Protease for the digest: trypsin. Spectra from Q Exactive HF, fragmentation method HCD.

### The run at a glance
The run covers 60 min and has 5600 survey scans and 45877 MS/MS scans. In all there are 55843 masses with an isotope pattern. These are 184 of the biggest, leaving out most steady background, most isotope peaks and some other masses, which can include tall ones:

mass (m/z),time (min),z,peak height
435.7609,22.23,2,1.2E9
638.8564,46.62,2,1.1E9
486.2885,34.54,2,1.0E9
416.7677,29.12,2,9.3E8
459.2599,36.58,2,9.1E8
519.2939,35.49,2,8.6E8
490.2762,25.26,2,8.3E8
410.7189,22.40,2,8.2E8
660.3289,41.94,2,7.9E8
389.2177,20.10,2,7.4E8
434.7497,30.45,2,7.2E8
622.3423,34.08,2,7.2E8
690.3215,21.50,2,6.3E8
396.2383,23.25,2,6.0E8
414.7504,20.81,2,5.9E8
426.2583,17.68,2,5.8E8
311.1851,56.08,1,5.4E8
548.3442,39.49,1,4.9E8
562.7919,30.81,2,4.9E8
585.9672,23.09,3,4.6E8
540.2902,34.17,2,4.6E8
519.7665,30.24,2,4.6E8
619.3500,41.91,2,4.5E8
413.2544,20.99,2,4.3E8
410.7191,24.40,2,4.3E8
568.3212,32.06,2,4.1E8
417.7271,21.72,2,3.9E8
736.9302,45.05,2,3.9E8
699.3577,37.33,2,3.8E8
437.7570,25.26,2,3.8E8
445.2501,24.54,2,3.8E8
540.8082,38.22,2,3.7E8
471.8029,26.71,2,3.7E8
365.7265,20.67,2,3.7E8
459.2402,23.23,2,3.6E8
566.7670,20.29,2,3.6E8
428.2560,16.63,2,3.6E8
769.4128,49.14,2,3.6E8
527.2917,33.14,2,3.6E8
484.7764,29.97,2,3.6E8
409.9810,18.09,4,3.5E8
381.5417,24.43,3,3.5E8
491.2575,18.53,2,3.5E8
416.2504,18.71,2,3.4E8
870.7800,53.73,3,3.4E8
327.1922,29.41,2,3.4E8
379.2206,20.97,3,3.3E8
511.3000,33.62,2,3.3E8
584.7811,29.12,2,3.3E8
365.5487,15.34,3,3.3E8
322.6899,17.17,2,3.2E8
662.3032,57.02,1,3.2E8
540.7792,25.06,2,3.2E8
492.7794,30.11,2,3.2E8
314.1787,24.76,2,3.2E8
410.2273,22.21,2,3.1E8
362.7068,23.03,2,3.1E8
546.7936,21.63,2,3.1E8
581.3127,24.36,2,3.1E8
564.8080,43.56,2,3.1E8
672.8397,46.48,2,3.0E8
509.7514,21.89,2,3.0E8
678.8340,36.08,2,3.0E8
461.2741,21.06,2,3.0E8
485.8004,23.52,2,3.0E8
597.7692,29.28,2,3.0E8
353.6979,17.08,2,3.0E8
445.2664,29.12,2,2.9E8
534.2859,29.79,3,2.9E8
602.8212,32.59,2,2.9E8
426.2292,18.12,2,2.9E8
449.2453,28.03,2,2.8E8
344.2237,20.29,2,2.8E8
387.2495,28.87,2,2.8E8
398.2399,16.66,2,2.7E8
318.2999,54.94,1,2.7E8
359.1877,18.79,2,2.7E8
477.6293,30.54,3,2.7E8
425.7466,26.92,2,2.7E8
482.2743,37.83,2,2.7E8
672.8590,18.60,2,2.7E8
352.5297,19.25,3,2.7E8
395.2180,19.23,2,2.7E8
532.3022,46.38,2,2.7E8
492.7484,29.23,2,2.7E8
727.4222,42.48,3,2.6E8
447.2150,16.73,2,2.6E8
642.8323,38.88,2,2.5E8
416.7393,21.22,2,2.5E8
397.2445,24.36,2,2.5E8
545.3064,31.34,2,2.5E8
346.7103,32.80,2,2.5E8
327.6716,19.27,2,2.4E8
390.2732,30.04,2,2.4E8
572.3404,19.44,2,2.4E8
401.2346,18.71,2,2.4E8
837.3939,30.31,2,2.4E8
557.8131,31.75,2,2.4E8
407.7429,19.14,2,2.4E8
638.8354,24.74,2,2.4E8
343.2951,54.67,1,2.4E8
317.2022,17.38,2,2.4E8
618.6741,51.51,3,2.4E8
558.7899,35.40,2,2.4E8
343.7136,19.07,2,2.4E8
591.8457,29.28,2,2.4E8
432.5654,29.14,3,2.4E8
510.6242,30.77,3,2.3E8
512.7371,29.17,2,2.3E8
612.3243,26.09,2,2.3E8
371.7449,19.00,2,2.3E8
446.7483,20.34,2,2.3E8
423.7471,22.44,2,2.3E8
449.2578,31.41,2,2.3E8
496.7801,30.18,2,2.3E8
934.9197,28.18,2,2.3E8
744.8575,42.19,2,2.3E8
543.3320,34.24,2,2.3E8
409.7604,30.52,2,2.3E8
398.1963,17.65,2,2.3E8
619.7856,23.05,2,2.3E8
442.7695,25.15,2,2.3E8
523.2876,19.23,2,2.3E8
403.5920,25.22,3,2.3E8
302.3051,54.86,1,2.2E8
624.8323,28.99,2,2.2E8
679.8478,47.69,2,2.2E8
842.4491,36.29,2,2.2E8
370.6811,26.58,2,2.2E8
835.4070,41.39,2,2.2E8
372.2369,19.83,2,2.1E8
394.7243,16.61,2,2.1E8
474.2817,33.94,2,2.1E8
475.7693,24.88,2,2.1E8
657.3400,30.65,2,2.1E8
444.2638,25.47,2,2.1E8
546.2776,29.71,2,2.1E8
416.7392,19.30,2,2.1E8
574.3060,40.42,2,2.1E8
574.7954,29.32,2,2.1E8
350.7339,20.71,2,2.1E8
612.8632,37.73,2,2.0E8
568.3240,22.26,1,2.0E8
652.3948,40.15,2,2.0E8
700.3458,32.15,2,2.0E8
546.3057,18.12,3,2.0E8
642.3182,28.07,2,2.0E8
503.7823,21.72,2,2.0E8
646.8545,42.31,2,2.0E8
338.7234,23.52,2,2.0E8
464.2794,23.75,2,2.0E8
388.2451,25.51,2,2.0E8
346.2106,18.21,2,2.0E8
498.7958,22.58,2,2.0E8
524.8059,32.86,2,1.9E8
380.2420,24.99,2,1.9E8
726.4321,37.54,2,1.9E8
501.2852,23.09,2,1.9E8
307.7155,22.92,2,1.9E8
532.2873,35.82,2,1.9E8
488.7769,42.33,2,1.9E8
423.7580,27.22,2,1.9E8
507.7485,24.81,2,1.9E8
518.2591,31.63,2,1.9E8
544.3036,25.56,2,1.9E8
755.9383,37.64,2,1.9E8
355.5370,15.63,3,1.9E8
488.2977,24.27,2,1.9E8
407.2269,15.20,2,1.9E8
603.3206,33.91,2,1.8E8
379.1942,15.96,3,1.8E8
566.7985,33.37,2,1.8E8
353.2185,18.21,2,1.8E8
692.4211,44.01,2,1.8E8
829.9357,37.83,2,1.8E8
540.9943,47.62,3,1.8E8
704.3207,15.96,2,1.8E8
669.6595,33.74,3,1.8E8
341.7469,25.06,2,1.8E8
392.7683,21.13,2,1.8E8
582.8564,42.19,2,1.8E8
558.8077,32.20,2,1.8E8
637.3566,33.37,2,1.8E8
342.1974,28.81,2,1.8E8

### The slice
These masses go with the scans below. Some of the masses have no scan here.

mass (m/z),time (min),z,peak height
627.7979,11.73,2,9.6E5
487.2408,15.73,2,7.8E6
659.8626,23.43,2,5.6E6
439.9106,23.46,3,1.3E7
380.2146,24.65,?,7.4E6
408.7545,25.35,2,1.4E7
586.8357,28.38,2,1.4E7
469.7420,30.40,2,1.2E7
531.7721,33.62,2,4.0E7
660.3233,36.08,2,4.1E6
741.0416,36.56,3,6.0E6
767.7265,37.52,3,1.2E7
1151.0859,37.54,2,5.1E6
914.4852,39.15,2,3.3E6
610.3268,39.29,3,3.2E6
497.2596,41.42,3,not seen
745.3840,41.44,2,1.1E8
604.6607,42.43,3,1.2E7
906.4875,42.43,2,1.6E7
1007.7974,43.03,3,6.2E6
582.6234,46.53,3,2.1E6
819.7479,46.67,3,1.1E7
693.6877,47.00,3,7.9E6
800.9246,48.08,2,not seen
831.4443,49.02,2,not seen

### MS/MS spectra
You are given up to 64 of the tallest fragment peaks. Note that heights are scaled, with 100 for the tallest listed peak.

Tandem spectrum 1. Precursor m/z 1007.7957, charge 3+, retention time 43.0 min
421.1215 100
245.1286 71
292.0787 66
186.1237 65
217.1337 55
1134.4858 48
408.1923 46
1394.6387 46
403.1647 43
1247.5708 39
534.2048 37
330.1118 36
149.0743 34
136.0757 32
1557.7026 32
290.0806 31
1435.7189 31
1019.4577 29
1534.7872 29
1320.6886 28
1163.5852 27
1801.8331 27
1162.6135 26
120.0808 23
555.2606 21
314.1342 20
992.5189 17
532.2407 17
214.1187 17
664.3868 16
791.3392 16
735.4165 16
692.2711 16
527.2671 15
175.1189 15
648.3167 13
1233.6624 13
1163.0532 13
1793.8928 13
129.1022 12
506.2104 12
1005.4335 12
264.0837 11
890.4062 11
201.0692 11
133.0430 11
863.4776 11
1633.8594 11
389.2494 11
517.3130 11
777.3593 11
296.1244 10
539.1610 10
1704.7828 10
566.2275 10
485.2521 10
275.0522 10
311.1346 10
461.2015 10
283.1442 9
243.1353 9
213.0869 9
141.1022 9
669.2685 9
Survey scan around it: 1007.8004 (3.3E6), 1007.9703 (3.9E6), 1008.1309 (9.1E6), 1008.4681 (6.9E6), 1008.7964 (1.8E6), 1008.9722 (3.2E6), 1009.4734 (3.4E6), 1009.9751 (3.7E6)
Marked peaks:
immonium F	120.0808
y1-H2O	129.1022
immonium C(cam)	133.0430
immonium Y	136.0757
a2	264.0837
b2	292.0787
internal-PDT-H2O	296.1244
internal-PDT	314.1342
y3	389.2494
internal-C(+57.02)EL	403.1647
b3	421.1215
internal-PDTF	461.2015
a4	506.2104
y4	517.3130
internal-PDTFA	532.2407
b4	534.2048
internal-C(+57.02)ELY	566.2275
y5	664.3868
internal-PDTFAC(+57.02)	692.2711
y6	735.4165
y7	863.4776
y8	992.5189
y10	1162.6135
y21^2	1163.0532
y11	1233.6624
y12	1320.6886
y13	1435.7189
y14	1534.7872
y15	1633.8594
y16	1793.8928
Candidates:
  MC(+57.02)ELYPDTFAC(+57.02)VVDSAGIEQAFQNKK (very strong, 99%)
Probable second peptide in the scan: NVPFYFIDNQEYFYR (2+), giving y1 175.1189, b2 214.1187, y3 485.2521, y4 648.3167, y5 777.3593, y7 1019.4577, y8 1134.4858, y9 1247.5708, y10 1394.6387, y11 1557.7026, y13 1801.8331

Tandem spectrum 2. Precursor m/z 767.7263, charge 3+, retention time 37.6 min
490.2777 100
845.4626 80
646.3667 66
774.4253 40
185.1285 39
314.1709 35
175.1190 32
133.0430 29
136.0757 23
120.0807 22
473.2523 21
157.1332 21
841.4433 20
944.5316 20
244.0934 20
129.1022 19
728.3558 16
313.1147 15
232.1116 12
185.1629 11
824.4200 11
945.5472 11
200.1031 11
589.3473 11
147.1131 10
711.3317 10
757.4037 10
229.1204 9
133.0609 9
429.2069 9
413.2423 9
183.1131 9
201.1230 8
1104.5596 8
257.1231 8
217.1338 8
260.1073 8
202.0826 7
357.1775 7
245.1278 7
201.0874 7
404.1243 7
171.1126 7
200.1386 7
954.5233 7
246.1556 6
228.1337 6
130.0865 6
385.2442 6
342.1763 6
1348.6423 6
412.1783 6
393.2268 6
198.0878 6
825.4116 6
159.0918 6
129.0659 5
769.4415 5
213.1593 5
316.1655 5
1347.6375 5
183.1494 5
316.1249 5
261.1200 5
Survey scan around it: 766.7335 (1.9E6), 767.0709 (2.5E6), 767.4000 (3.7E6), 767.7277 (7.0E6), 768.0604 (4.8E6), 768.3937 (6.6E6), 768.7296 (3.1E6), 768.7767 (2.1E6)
Marked peaks:
immonium F	120.0807
immonium C(cam)	133.0430
a2	157.1332
internal-VA	171.1126
y1	175.1190
b2	185.1285
internal-AQ	200.1031
internal-NI-CO	200.1386
internal-AE	201.0874
internal-EV-CO	201.1230
internal-SN	202.0826
internal-PF-CO	217.1338
internal-NI	228.1337
internal-EV	229.1204
internal-C(+57.02)V-CO	232.1116
internal-DQ	244.0934
internal-PF	245.1278
y2	246.1556
internal-AQG	257.1231
internal-C(+57.02)V	260.1073
b3	314.1709
internal-SNN	316.1249
internal-PFA	316.1655
internal-NNI	342.1763
internal-IDQ	357.1775
a4	385.2442
y3	393.2268
internal-DQC(+57.02)	404.1243
b4	413.2423
internal-SNNI	429.2069
y4-NH3	473.2523
y4	490.2777
y5	589.3473
y6	646.3667
b7-NH3	711.3317
b7	728.3558
y7-NH3	757.4037
y7	774.4253
b8-NH3	824.4200
b8	841.4433
y8	845.4626
y9	944.5316
b9	954.5233
y10	1104.5596
y12	1347.6375
y12 M+1	1348.6423
Candidates:
  LAEVSNNIIDQC(+57.02)VAQGVPFAR (very strong, 99%)

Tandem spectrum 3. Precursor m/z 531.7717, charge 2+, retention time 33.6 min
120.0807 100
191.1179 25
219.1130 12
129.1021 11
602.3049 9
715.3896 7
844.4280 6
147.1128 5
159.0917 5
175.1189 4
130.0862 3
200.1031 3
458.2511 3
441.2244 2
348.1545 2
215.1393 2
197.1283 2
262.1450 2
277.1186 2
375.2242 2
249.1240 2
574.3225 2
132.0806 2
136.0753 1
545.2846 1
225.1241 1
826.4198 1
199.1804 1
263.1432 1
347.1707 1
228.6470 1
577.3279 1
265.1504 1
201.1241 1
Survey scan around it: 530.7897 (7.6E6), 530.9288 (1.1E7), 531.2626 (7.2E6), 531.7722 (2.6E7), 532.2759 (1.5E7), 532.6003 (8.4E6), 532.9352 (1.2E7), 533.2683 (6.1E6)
Marked peaks:
immonium F	120.0807
immonium W	159.0917
y1	175.1189
a2	191.1179
b2	219.1130
internal-FE-CO	249.1240
internal-FE	277.1186
b3	348.1545
y3-NH3	441.2244
y3	458.2511
y4	545.2846
y5	602.3049
y6	715.3896
y7-H2O	826.4198
y7	844.4280
Candidates:
  AFELGSPWR (very strong, 99%)

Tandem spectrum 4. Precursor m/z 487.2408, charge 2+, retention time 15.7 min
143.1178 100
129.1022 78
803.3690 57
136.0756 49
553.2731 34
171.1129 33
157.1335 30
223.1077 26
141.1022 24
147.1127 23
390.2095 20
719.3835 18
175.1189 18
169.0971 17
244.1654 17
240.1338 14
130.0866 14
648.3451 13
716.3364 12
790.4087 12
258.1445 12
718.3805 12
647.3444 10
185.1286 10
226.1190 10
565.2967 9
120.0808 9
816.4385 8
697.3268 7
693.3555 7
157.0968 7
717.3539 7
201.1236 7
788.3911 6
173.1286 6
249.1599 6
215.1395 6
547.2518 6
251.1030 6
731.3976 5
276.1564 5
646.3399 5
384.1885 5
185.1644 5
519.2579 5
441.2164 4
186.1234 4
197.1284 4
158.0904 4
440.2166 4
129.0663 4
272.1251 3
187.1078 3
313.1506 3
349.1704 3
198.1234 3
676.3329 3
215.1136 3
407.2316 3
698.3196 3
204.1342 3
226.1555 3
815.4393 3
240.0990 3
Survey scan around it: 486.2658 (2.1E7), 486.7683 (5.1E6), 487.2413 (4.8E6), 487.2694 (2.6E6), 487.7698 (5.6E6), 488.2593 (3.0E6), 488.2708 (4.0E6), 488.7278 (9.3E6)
Marked peaks:
immonium Y	136.0756
a2	143.1178
y1-NH3	158.0904
internal-VS-H2O	169.0971
b2	171.1129
y1	175.1189
internal-VS	187.1078
y2-NH3	215.1136
internal-SY-CO	223.1077
b3-H2O	240.1338
internal-SY	251.1030
b3	258.1445
y4	390.2095
y5	553.2731
y6-H2O	698.3196
y6	716.3364
y7	803.3690
Candidates:
  AVSYYGTGR (very strong, 99%)

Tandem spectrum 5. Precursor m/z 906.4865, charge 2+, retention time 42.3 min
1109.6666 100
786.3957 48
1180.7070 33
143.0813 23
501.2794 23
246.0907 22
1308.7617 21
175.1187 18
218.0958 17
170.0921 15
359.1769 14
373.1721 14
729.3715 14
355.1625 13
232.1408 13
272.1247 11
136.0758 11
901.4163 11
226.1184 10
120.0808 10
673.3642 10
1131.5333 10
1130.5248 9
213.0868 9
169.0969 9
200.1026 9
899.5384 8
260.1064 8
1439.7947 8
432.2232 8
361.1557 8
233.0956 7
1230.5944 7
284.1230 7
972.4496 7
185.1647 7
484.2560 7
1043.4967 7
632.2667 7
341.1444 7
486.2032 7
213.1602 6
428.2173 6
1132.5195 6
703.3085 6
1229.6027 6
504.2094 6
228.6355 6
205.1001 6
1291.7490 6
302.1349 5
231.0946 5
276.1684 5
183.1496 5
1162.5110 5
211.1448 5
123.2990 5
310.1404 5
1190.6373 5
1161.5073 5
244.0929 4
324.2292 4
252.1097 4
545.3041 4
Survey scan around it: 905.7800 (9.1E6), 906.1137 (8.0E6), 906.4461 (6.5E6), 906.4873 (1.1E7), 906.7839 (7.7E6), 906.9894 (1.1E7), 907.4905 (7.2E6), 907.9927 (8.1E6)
Marked peaks:
b2	143.0813
internal-AP	169.0969
y1	175.1187
internal-PI-CO	183.1496
internal-QA	200.1026
internal-TM-CO	205.1001
internal-PI	211.1448
y2	232.1408
internal-TM	233.0956
internal-MQ	260.1064
b3	272.1247
internal-AET-H2O	284.1230
internal-AET	302.1349
internal-PII	324.2292
b4-H2O	355.1625
internal-TMQ	361.1557
b4	373.1721
y4	432.2232
b5-H2O	486.2032
b5	504.2094
y5	545.3041
b6	632.2667
y6	673.3642
b7	703.3085
y8	899.5384
y10	1109.6666
y11	1180.7070
y12-NH3	1291.7490
y12	1308.7617
y13	1439.7947
Candidates:
  AAETMQAPIIIQIAEGR (very strong, 99%)

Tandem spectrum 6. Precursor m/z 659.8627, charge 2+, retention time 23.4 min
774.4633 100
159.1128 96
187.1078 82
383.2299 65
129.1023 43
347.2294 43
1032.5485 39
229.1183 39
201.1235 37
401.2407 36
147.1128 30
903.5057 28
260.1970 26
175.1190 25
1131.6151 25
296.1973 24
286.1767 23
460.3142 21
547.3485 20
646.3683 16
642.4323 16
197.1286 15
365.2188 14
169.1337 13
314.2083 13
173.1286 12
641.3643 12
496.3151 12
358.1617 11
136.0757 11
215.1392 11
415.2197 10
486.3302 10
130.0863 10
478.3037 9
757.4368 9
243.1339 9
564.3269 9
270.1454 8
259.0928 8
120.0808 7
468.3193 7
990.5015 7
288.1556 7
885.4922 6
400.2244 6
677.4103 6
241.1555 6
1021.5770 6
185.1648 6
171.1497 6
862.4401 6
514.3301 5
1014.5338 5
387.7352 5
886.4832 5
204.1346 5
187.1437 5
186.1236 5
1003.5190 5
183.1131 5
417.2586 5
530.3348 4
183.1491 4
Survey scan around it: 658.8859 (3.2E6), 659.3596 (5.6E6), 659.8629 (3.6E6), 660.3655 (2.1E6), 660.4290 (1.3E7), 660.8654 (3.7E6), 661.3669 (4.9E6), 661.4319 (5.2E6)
Marked peaks:
immonium F	120.0808
y1-H2O	129.1023
y1-NH3	130.0863
y1	147.1128
a2	159.1128
b2	187.1078
internal-VE-CO	201.1235
internal-VE	229.1183
internal-EE	259.0928
b3	286.1767
internal-VEE	358.1617
y6^2	387.7352
b4	415.2197
y3	417.2586
y4	564.3269
y5	677.4103
y6-NH3	757.4368
y6	774.4633
y7-H2O	885.4922
y7-NH3	886.4832
y7	903.5057
y8-H2O	1014.5338
y8	1032.5485
y9	1131.6151
Candidates:
  SVVEEPLFNRK with an M+1 precursor (very strong, 99%)

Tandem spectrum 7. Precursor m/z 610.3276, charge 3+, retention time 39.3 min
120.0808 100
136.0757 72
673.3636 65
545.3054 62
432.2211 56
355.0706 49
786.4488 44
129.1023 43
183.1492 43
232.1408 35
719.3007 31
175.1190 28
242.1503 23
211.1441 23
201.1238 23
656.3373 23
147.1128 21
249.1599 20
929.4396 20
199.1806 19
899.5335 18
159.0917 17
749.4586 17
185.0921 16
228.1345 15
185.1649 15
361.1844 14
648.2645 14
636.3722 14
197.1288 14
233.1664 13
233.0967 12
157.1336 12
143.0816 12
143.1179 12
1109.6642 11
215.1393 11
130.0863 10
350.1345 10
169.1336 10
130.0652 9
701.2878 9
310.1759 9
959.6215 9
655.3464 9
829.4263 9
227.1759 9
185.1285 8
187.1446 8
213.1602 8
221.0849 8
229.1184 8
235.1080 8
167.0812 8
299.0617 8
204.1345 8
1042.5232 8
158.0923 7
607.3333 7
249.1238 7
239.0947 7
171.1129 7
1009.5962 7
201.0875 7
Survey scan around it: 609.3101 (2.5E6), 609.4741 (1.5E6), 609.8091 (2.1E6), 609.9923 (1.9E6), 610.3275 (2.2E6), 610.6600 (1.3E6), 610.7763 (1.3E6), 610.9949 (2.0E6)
Marked peaks:
b2	143.0816
y1-NH3	158.0923
y1	175.1190
y2	232.1408
y3	361.1844
y4	432.2211
y5	545.3054
b6	648.2645
y6-H2O	655.3464
y6-NH3	656.3373
y6	673.3636
b7-H2O	701.2878
b7	719.3007
y7	786.4488
y8	899.5335
b9	929.4396
b10	1042.5232
y10	1109.6642
Candidates:
  AAETM(+15.99)QAPIIIQIAEGR with an M+1 precursor (very strong, 99%)

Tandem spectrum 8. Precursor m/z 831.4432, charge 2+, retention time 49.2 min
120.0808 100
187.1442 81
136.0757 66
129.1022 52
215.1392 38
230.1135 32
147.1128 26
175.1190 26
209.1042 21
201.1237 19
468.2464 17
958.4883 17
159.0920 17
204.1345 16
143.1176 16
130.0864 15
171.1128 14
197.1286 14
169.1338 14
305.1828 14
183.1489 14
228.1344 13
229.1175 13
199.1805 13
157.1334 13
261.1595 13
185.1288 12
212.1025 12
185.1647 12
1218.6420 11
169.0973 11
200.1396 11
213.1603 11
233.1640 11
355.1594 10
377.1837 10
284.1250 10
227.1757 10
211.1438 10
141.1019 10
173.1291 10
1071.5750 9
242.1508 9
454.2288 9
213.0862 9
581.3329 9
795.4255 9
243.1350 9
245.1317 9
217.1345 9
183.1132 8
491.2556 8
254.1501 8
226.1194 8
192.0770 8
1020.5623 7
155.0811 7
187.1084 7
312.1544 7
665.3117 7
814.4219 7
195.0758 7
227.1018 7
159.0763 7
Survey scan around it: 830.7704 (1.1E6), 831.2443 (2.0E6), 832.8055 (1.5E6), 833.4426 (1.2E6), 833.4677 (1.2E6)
Marked peaks:
immonium F	120.0808
y1-H2O	129.1022
y1-NH3	130.0864
immonium Y	136.0757
y1	147.1128
internal-TG	159.0763
internal-VL-CO	185.1647
y2-NH3	187.1084
a2	187.1442
b2-H2O	197.1286
y2	204.1345
internal-TQ-H2O	212.1025
internal-VL	213.1603
b2	215.1392
internal-TQ	230.1135
internal-FI-CO	233.1640
internal-FI	261.1595
y3	305.1828
internal-TQF	377.1837
y4	468.2464
y5	581.3329
y7	795.4255
y8	958.4883
y9	1071.5750
y10	1218.6420
Candidates:
  TITQFIYDVLYTGK (very strong, 99%)

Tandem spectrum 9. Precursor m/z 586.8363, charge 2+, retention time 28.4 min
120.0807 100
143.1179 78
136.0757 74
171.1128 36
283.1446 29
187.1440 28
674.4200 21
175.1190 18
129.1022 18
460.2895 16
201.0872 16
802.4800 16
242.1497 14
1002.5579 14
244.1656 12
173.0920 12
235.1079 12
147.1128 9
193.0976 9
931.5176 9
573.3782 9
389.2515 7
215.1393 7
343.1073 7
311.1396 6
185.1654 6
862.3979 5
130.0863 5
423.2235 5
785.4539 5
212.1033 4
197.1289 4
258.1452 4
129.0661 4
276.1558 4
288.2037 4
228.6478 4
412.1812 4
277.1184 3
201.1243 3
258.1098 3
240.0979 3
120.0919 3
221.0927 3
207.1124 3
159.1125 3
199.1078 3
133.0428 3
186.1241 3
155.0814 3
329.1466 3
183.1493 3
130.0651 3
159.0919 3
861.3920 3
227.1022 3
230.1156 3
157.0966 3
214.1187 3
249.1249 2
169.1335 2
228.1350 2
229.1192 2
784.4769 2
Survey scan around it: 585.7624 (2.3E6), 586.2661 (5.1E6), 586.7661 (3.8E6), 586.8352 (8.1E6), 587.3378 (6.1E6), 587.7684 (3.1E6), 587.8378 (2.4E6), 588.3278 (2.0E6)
Marked peaks:
a2	143.1179
b2	171.1128
y1	175.1190
b3	242.1497
y2	288.2037
internal-AEQ	329.1466
y3	389.2515
y4	460.2895
y5	573.3782
y6	674.4200
y7-H2O	784.4769
y7-NH3	785.4539
y7	802.4800
y8	931.5176
y9	1002.5579
Candidates:
  GIAEQTIATLR (very strong, 99%)

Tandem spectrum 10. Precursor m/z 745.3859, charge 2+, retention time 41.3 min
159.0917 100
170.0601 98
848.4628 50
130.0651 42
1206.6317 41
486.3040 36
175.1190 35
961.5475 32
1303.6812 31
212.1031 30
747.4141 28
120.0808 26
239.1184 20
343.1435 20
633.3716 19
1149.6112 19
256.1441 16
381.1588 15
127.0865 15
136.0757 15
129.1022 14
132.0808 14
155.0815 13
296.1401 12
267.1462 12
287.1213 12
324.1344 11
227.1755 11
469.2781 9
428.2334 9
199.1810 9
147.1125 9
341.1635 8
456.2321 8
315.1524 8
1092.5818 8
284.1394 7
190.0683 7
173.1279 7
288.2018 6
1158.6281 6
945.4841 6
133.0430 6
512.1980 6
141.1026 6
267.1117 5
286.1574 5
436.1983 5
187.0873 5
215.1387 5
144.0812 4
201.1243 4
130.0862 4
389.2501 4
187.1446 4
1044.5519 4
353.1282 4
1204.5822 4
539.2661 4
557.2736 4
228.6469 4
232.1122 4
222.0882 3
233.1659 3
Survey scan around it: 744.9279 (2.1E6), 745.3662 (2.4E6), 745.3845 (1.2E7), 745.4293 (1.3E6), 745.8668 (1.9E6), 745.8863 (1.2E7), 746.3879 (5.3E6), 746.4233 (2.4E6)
Marked peaks:
immonium F	120.0808
internal-PG-CO	127.0865
internal-PG	155.0815
immonium W	159.0917
y1	175.1190
internal-LT-CO	187.1446
internal-PGG	212.1031
internal-LT	215.1387
a2	256.1441
b2	284.1394
y2	288.2018
b3	341.1635
internal-PGGM	343.1435
y3	389.2501
y4-NH3	469.2781
y4	486.3040
internal-PGGMLT	557.2736
y5	633.3716
y6	747.4141
y7	848.4628
y8	961.5475
y9	1092.5818
y10	1149.6112
y11	1206.6317
y12	1303.6812
Candidates:
  WPGGMLTNFPTIR (very strong, 99%)

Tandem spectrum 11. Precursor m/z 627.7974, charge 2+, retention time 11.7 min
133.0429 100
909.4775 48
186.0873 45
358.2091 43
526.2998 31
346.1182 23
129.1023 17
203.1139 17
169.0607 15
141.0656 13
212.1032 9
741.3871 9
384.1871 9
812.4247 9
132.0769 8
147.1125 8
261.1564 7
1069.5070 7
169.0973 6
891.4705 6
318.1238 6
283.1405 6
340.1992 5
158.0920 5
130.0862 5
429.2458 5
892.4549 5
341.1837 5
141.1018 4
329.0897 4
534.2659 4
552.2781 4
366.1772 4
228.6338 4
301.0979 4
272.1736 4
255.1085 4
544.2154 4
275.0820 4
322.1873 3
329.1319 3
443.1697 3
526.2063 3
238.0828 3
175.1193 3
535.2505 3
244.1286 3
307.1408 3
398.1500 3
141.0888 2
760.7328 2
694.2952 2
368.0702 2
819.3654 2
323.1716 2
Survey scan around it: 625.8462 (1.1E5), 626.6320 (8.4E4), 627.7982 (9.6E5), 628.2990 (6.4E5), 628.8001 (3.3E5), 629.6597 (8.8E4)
Marked peaks:
y1-H2O	129.1023
y1-NH3	130.0862
immonium C(cam)	133.0429
internal-PA-CO	141.1018
y1	147.1125
a2	158.0920
b2-NH3	169.0607
internal-PA	169.0973
b2	186.0873
internal-PN	212.1032
y2-NH3	244.1286
y2	261.1564
internal-NC(+57.02)	275.0820
internal-PAN	283.1405
a3	318.1238
b3-NH3	329.0897
y3-H2O	340.1992
y3-NH3	341.1837
b3	346.1182
y3	358.2091
internal-PANT	384.1871
y4	429.2458
b4	443.1697
y5	526.2998
internal-PANTPA	552.2781
y7	741.3871
y8	812.4247
y9-H2O	891.4705
y9-NH3	892.4549
y9	909.4775
y10	1069.5070
Candidates:
  ANC(+57.02)PANTPAPNK (very strong, 99%)

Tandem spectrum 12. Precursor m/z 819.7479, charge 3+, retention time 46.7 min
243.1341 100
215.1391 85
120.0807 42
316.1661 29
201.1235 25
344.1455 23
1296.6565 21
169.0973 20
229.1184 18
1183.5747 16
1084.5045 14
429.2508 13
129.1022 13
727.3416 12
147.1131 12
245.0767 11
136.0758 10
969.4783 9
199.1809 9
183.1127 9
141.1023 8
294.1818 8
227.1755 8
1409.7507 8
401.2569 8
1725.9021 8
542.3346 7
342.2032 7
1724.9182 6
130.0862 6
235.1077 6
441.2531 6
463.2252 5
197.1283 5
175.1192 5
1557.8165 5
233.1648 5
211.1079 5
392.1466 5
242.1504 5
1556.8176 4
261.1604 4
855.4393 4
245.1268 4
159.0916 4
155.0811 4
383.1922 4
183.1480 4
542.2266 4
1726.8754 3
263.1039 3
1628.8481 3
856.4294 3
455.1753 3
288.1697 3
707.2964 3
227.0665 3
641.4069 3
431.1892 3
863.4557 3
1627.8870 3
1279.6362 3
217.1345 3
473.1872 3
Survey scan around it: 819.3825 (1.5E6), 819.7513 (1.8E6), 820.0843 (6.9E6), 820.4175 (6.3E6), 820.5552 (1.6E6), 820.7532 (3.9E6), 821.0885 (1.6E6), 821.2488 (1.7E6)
Marked peaks:
immonium F	120.0807
y1-H2O	129.1022
y1-NH3	130.0862
internal-PA-CO	141.1023
y1	147.1131
internal-PA	169.0973
internal-IL-CO	199.1809
internal-EV-CO	201.1235
internal-EV-H2O	211.1079
a2	215.1391
internal-FP-CO	217.1345
internal-ED-H2O	227.0665
internal-IL	227.1755
internal-EV	229.1184
internal-FI-CO	233.1648
internal-DF-CO	235.1077
b2	243.1341
internal-ED	245.0767
internal-FP	245.1268
internal-FI	261.1604
internal-DF	263.1039
y2	294.1818
internal-FPA	316.1661
b3	342.2032
internal-VED	344.1455
internal-EDF	392.1466
internal-PAFI	429.2508
y3	441.2531
internal-EVED	473.1872
internal-PAFIL	542.3346
internal-PAFILV	641.4069
y6	727.3416
y7	855.4393
y8	969.4783
y9	1084.5045
y10	1183.5747
y11-NH3	1279.6362
y11	1296.6565
y12	1409.7507
y13	1556.8176
y13 M+1	1557.8165
y15	1724.9182
Candidates:
  IEVEDFPAFILVDNKGNDFFK (very strong, 99%)

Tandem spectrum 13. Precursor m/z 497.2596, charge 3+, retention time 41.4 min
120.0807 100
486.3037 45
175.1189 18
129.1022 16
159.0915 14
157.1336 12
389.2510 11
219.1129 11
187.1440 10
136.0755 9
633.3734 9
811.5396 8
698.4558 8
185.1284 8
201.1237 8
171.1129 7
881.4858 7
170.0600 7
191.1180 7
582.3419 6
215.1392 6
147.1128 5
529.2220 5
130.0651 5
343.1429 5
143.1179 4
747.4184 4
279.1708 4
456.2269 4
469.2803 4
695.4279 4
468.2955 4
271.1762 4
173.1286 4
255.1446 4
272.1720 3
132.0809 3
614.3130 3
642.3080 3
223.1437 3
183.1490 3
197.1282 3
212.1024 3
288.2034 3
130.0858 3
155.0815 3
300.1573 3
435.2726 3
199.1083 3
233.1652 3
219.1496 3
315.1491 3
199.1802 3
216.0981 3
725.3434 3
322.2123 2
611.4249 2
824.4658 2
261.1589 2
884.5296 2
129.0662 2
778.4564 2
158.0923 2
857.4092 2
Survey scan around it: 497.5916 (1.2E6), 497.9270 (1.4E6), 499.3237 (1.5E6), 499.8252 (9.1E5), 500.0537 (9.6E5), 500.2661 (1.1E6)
The same neutral mass as scan 10, in a different charge state and at about the same time. Recurring here: scan 10's y1, y2, y3, y4, y5 and y6.
Marked peaks:
immonium F	120.0807
internal-PG	155.0815
y1-NH3	158.0923
immonium W	159.0915
internal-PT-CO	171.1129
y1	175.1189
internal-LT-CO	187.1440
internal-LT-H2O	197.1282
internal-PT	199.1083
internal-PGG	212.1024
internal-LT	215.1392
internal-TN	216.0981
y2-NH3	271.1762
y2	288.2034
internal-PGGM	343.1429
y3	389.2510
internal-PGGML	456.2269
y4-H2O	468.2955
y4-NH3	469.2803
y4	486.3037
b5	529.2220
a6	614.3130
y5	633.3734
b6	642.3080
b7-H2O	725.3434
y6	747.4184
Candidates:
  WPGGMLTNFPTIR (very strong, 99%)

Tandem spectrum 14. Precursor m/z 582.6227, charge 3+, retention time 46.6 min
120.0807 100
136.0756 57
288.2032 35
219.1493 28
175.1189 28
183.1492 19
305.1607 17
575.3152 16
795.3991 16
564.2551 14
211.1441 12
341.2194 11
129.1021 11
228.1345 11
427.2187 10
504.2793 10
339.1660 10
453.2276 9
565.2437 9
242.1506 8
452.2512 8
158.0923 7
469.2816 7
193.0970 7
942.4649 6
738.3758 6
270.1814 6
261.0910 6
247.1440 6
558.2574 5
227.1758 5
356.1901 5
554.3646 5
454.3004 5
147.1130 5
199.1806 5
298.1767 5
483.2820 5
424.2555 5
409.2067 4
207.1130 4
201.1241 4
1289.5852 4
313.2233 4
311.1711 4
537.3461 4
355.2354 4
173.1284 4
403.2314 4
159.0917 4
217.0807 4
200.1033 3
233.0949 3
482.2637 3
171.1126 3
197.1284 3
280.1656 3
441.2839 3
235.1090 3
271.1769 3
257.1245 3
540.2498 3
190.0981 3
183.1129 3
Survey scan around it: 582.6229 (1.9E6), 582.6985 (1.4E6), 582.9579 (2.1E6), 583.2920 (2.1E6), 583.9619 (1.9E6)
Marked peaks:
immonium F	120.0807
immonium Y	136.0756
y1-NH3	158.0923
internal-LS-CO	173.1284
y1	175.1189
internal-LS-H2O	183.1129
internal-PL-CO	183.1492
internal-VP	197.1284
internal-LS	201.1241
internal-YA-CO	207.1130
internal-PL	211.1441
internal-SE	217.0807
a2	219.1493
internal-EM-CO	233.0949
internal-YA	235.1090
b2	247.1440
internal-EM	261.0910
y2-NH3	271.1769
internal-PLS-H2O	280.1656
y2	288.2032
internal-PLS	298.1767
y3	403.2314
internal-PLSE	427.2187
y4	504.2793
internal-PLSEM	558.2574
y5	575.3152
y6	738.3758
y7	795.3991
y8	942.4649
y11	1289.5852
Candidates:
  FVPLSEMFGYATDLR (very strong, 99%)

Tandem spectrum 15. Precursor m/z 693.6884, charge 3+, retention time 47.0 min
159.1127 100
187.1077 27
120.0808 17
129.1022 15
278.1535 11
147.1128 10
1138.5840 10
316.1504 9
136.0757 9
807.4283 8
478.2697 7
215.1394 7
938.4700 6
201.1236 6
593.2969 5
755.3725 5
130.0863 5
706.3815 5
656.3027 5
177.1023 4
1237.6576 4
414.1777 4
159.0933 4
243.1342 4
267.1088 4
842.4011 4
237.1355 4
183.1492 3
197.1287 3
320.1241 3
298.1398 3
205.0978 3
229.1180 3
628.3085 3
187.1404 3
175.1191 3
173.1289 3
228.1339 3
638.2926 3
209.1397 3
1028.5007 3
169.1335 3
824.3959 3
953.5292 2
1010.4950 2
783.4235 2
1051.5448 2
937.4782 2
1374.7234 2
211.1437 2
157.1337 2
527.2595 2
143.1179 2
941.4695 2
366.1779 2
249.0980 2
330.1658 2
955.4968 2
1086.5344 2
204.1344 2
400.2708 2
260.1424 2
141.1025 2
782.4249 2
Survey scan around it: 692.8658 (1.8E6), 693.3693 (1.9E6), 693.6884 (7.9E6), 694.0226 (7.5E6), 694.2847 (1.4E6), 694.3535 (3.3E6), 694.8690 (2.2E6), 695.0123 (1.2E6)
Marked peaks:
immonium F	120.0808
y1-H2O	129.1022
y1-NH3	130.0863
y1	147.1128
a2	159.1127
internal-SL-CO	173.1289
b2	187.1077
internal-TL-H2O	197.1287
internal-SL	201.1236
internal-HV-CO	209.1397
internal-TL	215.1394
internal-VE	229.1180
internal-HV	237.1355
internal-EL	243.1342
internal-EH-H2O	249.0980
y2-H2O	260.1424
internal-EH	267.1088
y2	278.1535
b3-H2O	298.1398
b3	316.1504
internal-TLD	330.1658
internal-EHV	366.1779
internal-FEH	414.1777
y4	478.2697
internal-LFEH	527.2595
y5	593.2969
y6	706.3815
y7	807.4283
b7-H2O	824.3959
b7	842.4011
y8	938.4700
b8	941.4695
b9-H2O	1010.4950
b9	1028.5007
y9	1051.5448
y10	1138.5840
y11	1237.6576
y12	1374.7234
Candidates:
  SVELFEHVSLMTLDSIMK (very strong, 99%)

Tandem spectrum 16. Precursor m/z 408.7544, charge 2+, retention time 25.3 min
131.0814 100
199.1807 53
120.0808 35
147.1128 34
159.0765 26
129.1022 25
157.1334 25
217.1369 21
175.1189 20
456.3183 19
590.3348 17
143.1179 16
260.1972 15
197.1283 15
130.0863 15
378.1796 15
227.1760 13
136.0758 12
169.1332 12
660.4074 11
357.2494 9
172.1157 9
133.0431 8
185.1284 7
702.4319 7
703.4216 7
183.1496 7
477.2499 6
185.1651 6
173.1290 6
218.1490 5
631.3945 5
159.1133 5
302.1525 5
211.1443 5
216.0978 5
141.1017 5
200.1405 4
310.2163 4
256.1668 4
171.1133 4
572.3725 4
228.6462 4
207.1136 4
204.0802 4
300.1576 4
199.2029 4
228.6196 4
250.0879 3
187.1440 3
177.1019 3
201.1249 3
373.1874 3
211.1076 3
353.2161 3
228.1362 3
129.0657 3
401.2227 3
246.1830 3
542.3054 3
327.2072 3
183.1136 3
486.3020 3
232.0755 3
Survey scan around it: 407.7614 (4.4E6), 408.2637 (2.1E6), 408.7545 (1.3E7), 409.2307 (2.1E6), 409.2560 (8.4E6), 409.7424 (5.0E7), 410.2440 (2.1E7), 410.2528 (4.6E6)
Marked peaks:
y1-H2O	129.1022
y1-NH3	130.0863
immonium C(cam)	133.0431
y1	147.1128
a2	199.1807
y2-H2O	200.1405
y2-NH3	201.1249
y2	218.1490
b2	227.1760
y3	378.1796
y4	477.2499
y5	590.3348
y6	703.4216
Candidates:
  LLLVC(+57.02)AK (strong, 95%)

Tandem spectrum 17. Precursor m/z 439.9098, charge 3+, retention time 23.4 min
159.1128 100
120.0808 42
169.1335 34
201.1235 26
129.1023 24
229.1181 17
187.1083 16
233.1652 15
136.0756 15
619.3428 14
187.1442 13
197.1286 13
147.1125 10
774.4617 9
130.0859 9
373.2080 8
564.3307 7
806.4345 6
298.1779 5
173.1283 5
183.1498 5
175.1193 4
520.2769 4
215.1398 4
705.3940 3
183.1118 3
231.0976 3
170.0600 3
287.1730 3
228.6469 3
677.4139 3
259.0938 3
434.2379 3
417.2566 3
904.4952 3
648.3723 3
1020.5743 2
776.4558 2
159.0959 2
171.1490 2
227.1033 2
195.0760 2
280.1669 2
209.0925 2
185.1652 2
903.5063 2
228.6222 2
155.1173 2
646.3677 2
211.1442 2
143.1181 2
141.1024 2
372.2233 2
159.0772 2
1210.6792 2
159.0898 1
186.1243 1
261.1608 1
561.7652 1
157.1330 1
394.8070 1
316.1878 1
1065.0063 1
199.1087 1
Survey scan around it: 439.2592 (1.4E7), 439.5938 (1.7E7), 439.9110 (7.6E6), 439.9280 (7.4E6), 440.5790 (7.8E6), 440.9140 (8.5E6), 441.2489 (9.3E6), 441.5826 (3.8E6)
Marked peaks:
immonium F	120.0808
y1-H2O	129.1023
y1-NH3	130.0859
y1	147.1125
a2	159.1128
internal-PL-CO	183.1498
b2	187.1083
internal-EP-CO	199.1087
internal-VE-CO	201.1235
internal-EP-H2O	209.0925
internal-PL	211.1442
internal-EP	227.1033
internal-VE	229.1181
internal-EE-CO	231.0976
internal-LF-CO	233.1652
internal-EE	259.0938
internal-LF	261.1608
y3	417.2566
precursor-NH3^3	434.2379
y4	564.3307
y5	677.4139
y6	774.4617
y7	903.5063
Candidates:
  SVVEEPLFNRK (strong, 90%)
Probable second peptide in the scan: VPVTITGKFPEK (3+), giving b2 197.1286, y3 373.2080, y4 520.2769, y5 648.3723, y6 705.3940, y9 1020.5743

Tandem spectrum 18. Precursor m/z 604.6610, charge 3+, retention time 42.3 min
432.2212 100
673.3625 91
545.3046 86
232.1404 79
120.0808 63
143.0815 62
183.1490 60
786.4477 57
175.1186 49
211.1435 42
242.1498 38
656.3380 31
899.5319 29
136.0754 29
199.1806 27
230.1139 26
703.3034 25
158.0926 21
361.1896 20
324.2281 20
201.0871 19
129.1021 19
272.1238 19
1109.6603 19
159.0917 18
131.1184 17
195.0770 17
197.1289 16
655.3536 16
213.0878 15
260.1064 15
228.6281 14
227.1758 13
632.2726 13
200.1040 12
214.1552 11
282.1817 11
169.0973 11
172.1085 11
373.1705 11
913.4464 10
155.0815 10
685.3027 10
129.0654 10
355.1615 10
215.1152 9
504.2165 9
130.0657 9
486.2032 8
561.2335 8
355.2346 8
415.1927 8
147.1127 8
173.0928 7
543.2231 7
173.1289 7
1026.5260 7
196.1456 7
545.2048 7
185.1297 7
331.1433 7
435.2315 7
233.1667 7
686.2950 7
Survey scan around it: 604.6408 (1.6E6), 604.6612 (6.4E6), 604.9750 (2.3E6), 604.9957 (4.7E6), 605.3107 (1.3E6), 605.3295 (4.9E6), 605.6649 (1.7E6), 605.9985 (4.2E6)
Same neutral mass as scan 5, in a different charge state and at about the same time. Recurring here: scan 5's b7, y1, y2, y4, y5, y6, y8 and y10.
Marked peaks:
b2	143.0815
y1-NH3	158.0926
internal-AP	169.0973
internal-QA-CO	172.1085
internal-AE-CO	173.0928
y1	175.1186
internal-PI-CO	183.1490
internal-IA	185.1297
internal-II-CO	199.1806
internal-QA	200.1040
internal-AE	201.0871
internal-PI	211.1435
internal-IQ-CO	214.1552
y2-NH3	215.1152
internal-II	227.1758
y2	232.1404
internal-IQ	242.1498
internal-MQ	260.1064
b3	272.1238
internal-API	282.1817
internal-PII	324.2281
internal-MQA	331.1433
b4-H2O	355.1615
internal-IIQ	355.2346
b4	373.1705
y4-NH3	415.1927
y4	432.2212
b5-H2O	486.2032
b5	504.2165
y5	545.3046
b6	632.2726
y6-H2O	655.3536
y6-NH3	656.3380
y6	673.3625
b7-H2O	685.3027
b7	703.3034
y7	786.4477
y8	899.5319
b9	913.4464
b10	1026.5260
y10	1109.6603
Candidates:
  AAETMQAPIIIQIAEGR (very strong, 99%)

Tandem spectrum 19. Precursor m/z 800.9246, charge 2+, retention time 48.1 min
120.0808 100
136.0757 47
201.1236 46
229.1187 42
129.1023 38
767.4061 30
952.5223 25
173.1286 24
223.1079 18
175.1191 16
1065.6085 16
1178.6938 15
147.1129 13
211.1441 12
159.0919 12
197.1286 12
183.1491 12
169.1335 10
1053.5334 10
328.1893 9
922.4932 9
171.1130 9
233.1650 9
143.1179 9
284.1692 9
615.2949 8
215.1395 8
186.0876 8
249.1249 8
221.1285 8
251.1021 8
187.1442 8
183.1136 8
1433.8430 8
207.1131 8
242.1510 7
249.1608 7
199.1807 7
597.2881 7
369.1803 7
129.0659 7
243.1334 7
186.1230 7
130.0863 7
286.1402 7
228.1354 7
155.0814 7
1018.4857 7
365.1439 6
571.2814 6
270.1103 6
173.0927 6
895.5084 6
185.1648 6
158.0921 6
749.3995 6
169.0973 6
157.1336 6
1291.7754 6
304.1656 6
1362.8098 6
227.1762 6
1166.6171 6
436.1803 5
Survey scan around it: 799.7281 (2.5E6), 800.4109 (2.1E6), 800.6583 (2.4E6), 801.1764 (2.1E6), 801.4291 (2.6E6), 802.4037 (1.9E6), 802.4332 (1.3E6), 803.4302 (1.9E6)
Marked peaks: none
Candidates: no peptide assigned

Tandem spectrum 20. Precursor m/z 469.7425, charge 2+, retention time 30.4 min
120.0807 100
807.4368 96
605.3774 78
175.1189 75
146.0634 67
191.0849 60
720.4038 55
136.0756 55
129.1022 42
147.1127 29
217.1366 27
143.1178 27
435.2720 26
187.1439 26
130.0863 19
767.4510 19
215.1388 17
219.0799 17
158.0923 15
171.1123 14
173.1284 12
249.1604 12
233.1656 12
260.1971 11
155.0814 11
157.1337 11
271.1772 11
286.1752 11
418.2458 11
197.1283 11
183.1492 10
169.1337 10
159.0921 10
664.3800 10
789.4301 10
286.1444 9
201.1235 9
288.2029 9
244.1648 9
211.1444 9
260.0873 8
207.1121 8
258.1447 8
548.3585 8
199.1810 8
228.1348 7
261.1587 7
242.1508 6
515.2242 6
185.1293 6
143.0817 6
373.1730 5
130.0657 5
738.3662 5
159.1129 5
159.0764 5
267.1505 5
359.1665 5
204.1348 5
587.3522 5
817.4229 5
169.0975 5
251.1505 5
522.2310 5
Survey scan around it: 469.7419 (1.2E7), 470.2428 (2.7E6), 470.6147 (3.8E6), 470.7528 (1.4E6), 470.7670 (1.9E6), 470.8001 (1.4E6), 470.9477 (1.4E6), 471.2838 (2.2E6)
Marked peaks:
immonium F	120.0807
internal-GL-CO	143.1178
y1-NH3	158.0923
internal-GL	171.1123
y1	175.1189
a2	191.0849
b2	219.0799
internal-LF-CO	233.1656
internal-SDG	260.0873
internal-LF	261.1587
y2-NH3	271.1772
y2	288.2029
internal-SDGL	373.1730
y3-NH3	418.2458
y3	435.2720
y4	548.3585
y5	605.3774
y6	720.4038
y7-H2O	789.4301
y7	807.4368
Candidates:
  MSDGLFLR (very strong, 99%)

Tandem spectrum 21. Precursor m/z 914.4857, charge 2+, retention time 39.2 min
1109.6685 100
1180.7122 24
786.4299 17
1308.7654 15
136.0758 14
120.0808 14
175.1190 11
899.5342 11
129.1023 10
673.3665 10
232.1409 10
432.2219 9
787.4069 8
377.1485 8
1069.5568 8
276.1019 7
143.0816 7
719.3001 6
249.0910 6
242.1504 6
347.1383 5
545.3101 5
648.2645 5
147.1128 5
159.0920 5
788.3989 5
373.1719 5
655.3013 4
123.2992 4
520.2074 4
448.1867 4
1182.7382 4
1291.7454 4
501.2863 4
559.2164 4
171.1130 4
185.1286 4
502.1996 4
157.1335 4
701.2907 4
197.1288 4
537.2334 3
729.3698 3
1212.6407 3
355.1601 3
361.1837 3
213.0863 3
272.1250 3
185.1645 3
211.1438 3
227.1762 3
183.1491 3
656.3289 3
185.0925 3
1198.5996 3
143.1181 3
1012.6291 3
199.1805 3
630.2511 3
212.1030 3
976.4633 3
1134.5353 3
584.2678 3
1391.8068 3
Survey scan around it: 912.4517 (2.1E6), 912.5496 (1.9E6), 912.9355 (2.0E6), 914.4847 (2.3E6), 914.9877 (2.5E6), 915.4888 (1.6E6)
Compared with scan 18, the neutral mass is about 16.00 Da heavier. The peaks in common include scan 18's b4, y1, y2, y4, y5, y6, y8 and y10. Moved by the same mass: scan 18's b5 to 520.2074, b6 to 648.2645, b7 to 719.3001.
Marked peaks:
b2	143.0816
internal-IA-CO	157.1335
y1	175.1190
internal-PI-CO	183.1491
internal-IA	185.1286
internal-II-CO	199.1805
internal-PI	211.1438
internal-II	227.1762
y2	232.1409
internal-IQ	242.1504
internal-TM(+15.99)	249.0910
b3	272.1250
internal-M(+15.99)Q	276.1019
internal-M(+15.99)QA	347.1383
b4-H2O	355.1601
y3	361.1837
b4	373.1719
internal-TM(+15.99)Q	377.1485
y4	432.2219
internal-TM(+15.99)QA	448.1867
b5-H2O	502.1996
b5	520.2074
y5	545.3101
b6-CH4SO	584.2678
b6-H2O	630.2511
b6	648.2645
b7-CH4SO	655.3013
y6	673.3665
b7-H2O	701.2907
b7	719.3001
y8	899.5342
y10	1109.6685
y11	1180.7122
y12-NH3	1291.7454
y12	1308.7654
y13-CH4SO	1391.8068
Candidates:
  AAETM(+15.99)QAPIIIQIAEGR (very strong, 99%)

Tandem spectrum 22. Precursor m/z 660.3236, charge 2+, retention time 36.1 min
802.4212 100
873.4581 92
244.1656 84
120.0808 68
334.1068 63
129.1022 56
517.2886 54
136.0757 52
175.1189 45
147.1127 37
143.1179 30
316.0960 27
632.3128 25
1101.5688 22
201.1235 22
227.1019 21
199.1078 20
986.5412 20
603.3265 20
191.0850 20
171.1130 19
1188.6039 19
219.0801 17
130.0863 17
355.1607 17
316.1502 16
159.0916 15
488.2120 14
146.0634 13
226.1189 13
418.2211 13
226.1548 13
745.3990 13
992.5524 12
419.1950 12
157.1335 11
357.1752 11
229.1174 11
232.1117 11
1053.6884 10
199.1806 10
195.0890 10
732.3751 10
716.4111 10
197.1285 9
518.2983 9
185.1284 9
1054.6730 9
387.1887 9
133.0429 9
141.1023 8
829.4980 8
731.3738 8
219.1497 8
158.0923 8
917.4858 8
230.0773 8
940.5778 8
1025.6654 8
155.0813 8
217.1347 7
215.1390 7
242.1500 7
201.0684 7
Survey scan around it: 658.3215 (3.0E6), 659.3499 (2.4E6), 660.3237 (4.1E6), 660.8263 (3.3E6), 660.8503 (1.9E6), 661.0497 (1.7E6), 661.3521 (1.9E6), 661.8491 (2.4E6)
Marked peaks:
internal-GL-CO	143.1179
internal-LA-CO	157.1335
y1-NH3	158.0923
immonium W	159.0916
internal-GL	171.1130
y1	175.1189
internal-LA	185.1284
a2	191.0850
b2-H2O	201.0684
internal-DL-CO	201.1235
b2	219.0801
internal-DL	229.1174
internal-LAG	242.1500
b3-H2O	316.0960
internal-SDL	316.1502
b3	334.1068
internal-DLAG	357.1752
internal-SDLA	387.1887
y3	418.2211
y4	517.2886
y5	632.3128
y6	745.3990
y7	802.4212
y8	873.4581
y9	986.5412
y10	1101.5688
y11	1188.6039
Candidates:
  MSDLAGLDVGWR (very strong, 99%)

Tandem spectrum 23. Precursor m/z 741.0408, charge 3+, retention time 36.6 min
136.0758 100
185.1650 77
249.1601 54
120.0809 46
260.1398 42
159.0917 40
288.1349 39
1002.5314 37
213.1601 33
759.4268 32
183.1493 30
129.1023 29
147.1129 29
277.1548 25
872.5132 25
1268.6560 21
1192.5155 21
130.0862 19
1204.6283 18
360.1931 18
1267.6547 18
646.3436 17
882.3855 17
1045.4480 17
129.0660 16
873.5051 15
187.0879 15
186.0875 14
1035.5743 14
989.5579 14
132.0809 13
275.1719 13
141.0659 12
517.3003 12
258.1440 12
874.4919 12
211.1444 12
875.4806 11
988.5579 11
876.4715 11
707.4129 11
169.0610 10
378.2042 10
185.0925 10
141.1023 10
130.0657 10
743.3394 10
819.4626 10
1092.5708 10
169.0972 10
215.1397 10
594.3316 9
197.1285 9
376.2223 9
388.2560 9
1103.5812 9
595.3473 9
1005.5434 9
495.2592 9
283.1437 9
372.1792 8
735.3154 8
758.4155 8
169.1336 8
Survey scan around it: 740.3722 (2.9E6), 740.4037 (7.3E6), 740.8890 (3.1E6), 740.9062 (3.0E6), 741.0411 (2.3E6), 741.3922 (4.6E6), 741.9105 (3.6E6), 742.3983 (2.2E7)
Marked peaks:
immonium F	120.0809
y1-H2O	129.1023
y1-NH3	130.0862
y1	147.1129
b2-NH3	169.0610
b2	186.0875
b3	283.1437
y4	495.2592
y5	594.3316
y6	707.4129
y11-NH3	1267.6547
y11-NH3 M+1	1268.6560
Candidates:
  ANPIEDGTHSETFIIVNFSK with an M+2 precursor (strong, 85%)
  something else (very weak, 15%)

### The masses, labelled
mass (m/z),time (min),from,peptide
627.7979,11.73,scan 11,ANC(+57.02)PANTPAPNK
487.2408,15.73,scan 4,AVSYYGTGR
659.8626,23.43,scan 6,SVVEEPLFNRK with an M+1 precursor
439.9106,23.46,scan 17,SVVEEPLFNRK
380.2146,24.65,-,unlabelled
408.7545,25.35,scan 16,LLLVC(+57.02)AK
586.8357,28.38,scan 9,GIAEQTIATLR
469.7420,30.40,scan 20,MSDGLFLR
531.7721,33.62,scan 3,AFELGSPWR
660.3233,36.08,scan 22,MSDLAGLDVGWR
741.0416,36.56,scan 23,ANPIEDGTHSETFIIVNFSK with an M+2 precursor
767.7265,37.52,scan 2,LAEVSNNIIDQC(+57.02)VAQGVPFAR
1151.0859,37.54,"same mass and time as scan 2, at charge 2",LAEVSNNIIDQC(+57.02)VAQGVPFAR
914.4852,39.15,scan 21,AAETM(+15.99)QAPIIIQIAEGR
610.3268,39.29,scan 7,AAETM(+15.99)QAPIIIQIAEGR with an M+1 precursor
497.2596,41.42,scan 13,WPGGMLTNFPTIR
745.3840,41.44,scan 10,WPGGMLTNFPTIR
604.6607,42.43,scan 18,AAETMQAPIIIQIAEGR
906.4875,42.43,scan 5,AAETMQAPIIIQIAEGR
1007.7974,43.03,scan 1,MC(+57.02)ELYPDTFAC(+57.02)VVDSAGIEQAFQNKK
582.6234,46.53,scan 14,FVPLSEMFGYATDLR
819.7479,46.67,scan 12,IEVEDFPAFILVDNKGNDFFK
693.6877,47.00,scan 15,SVELFEHVSLMTLDSIMK
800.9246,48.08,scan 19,unlabelled
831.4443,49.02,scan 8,TITQFIYDVLYTGK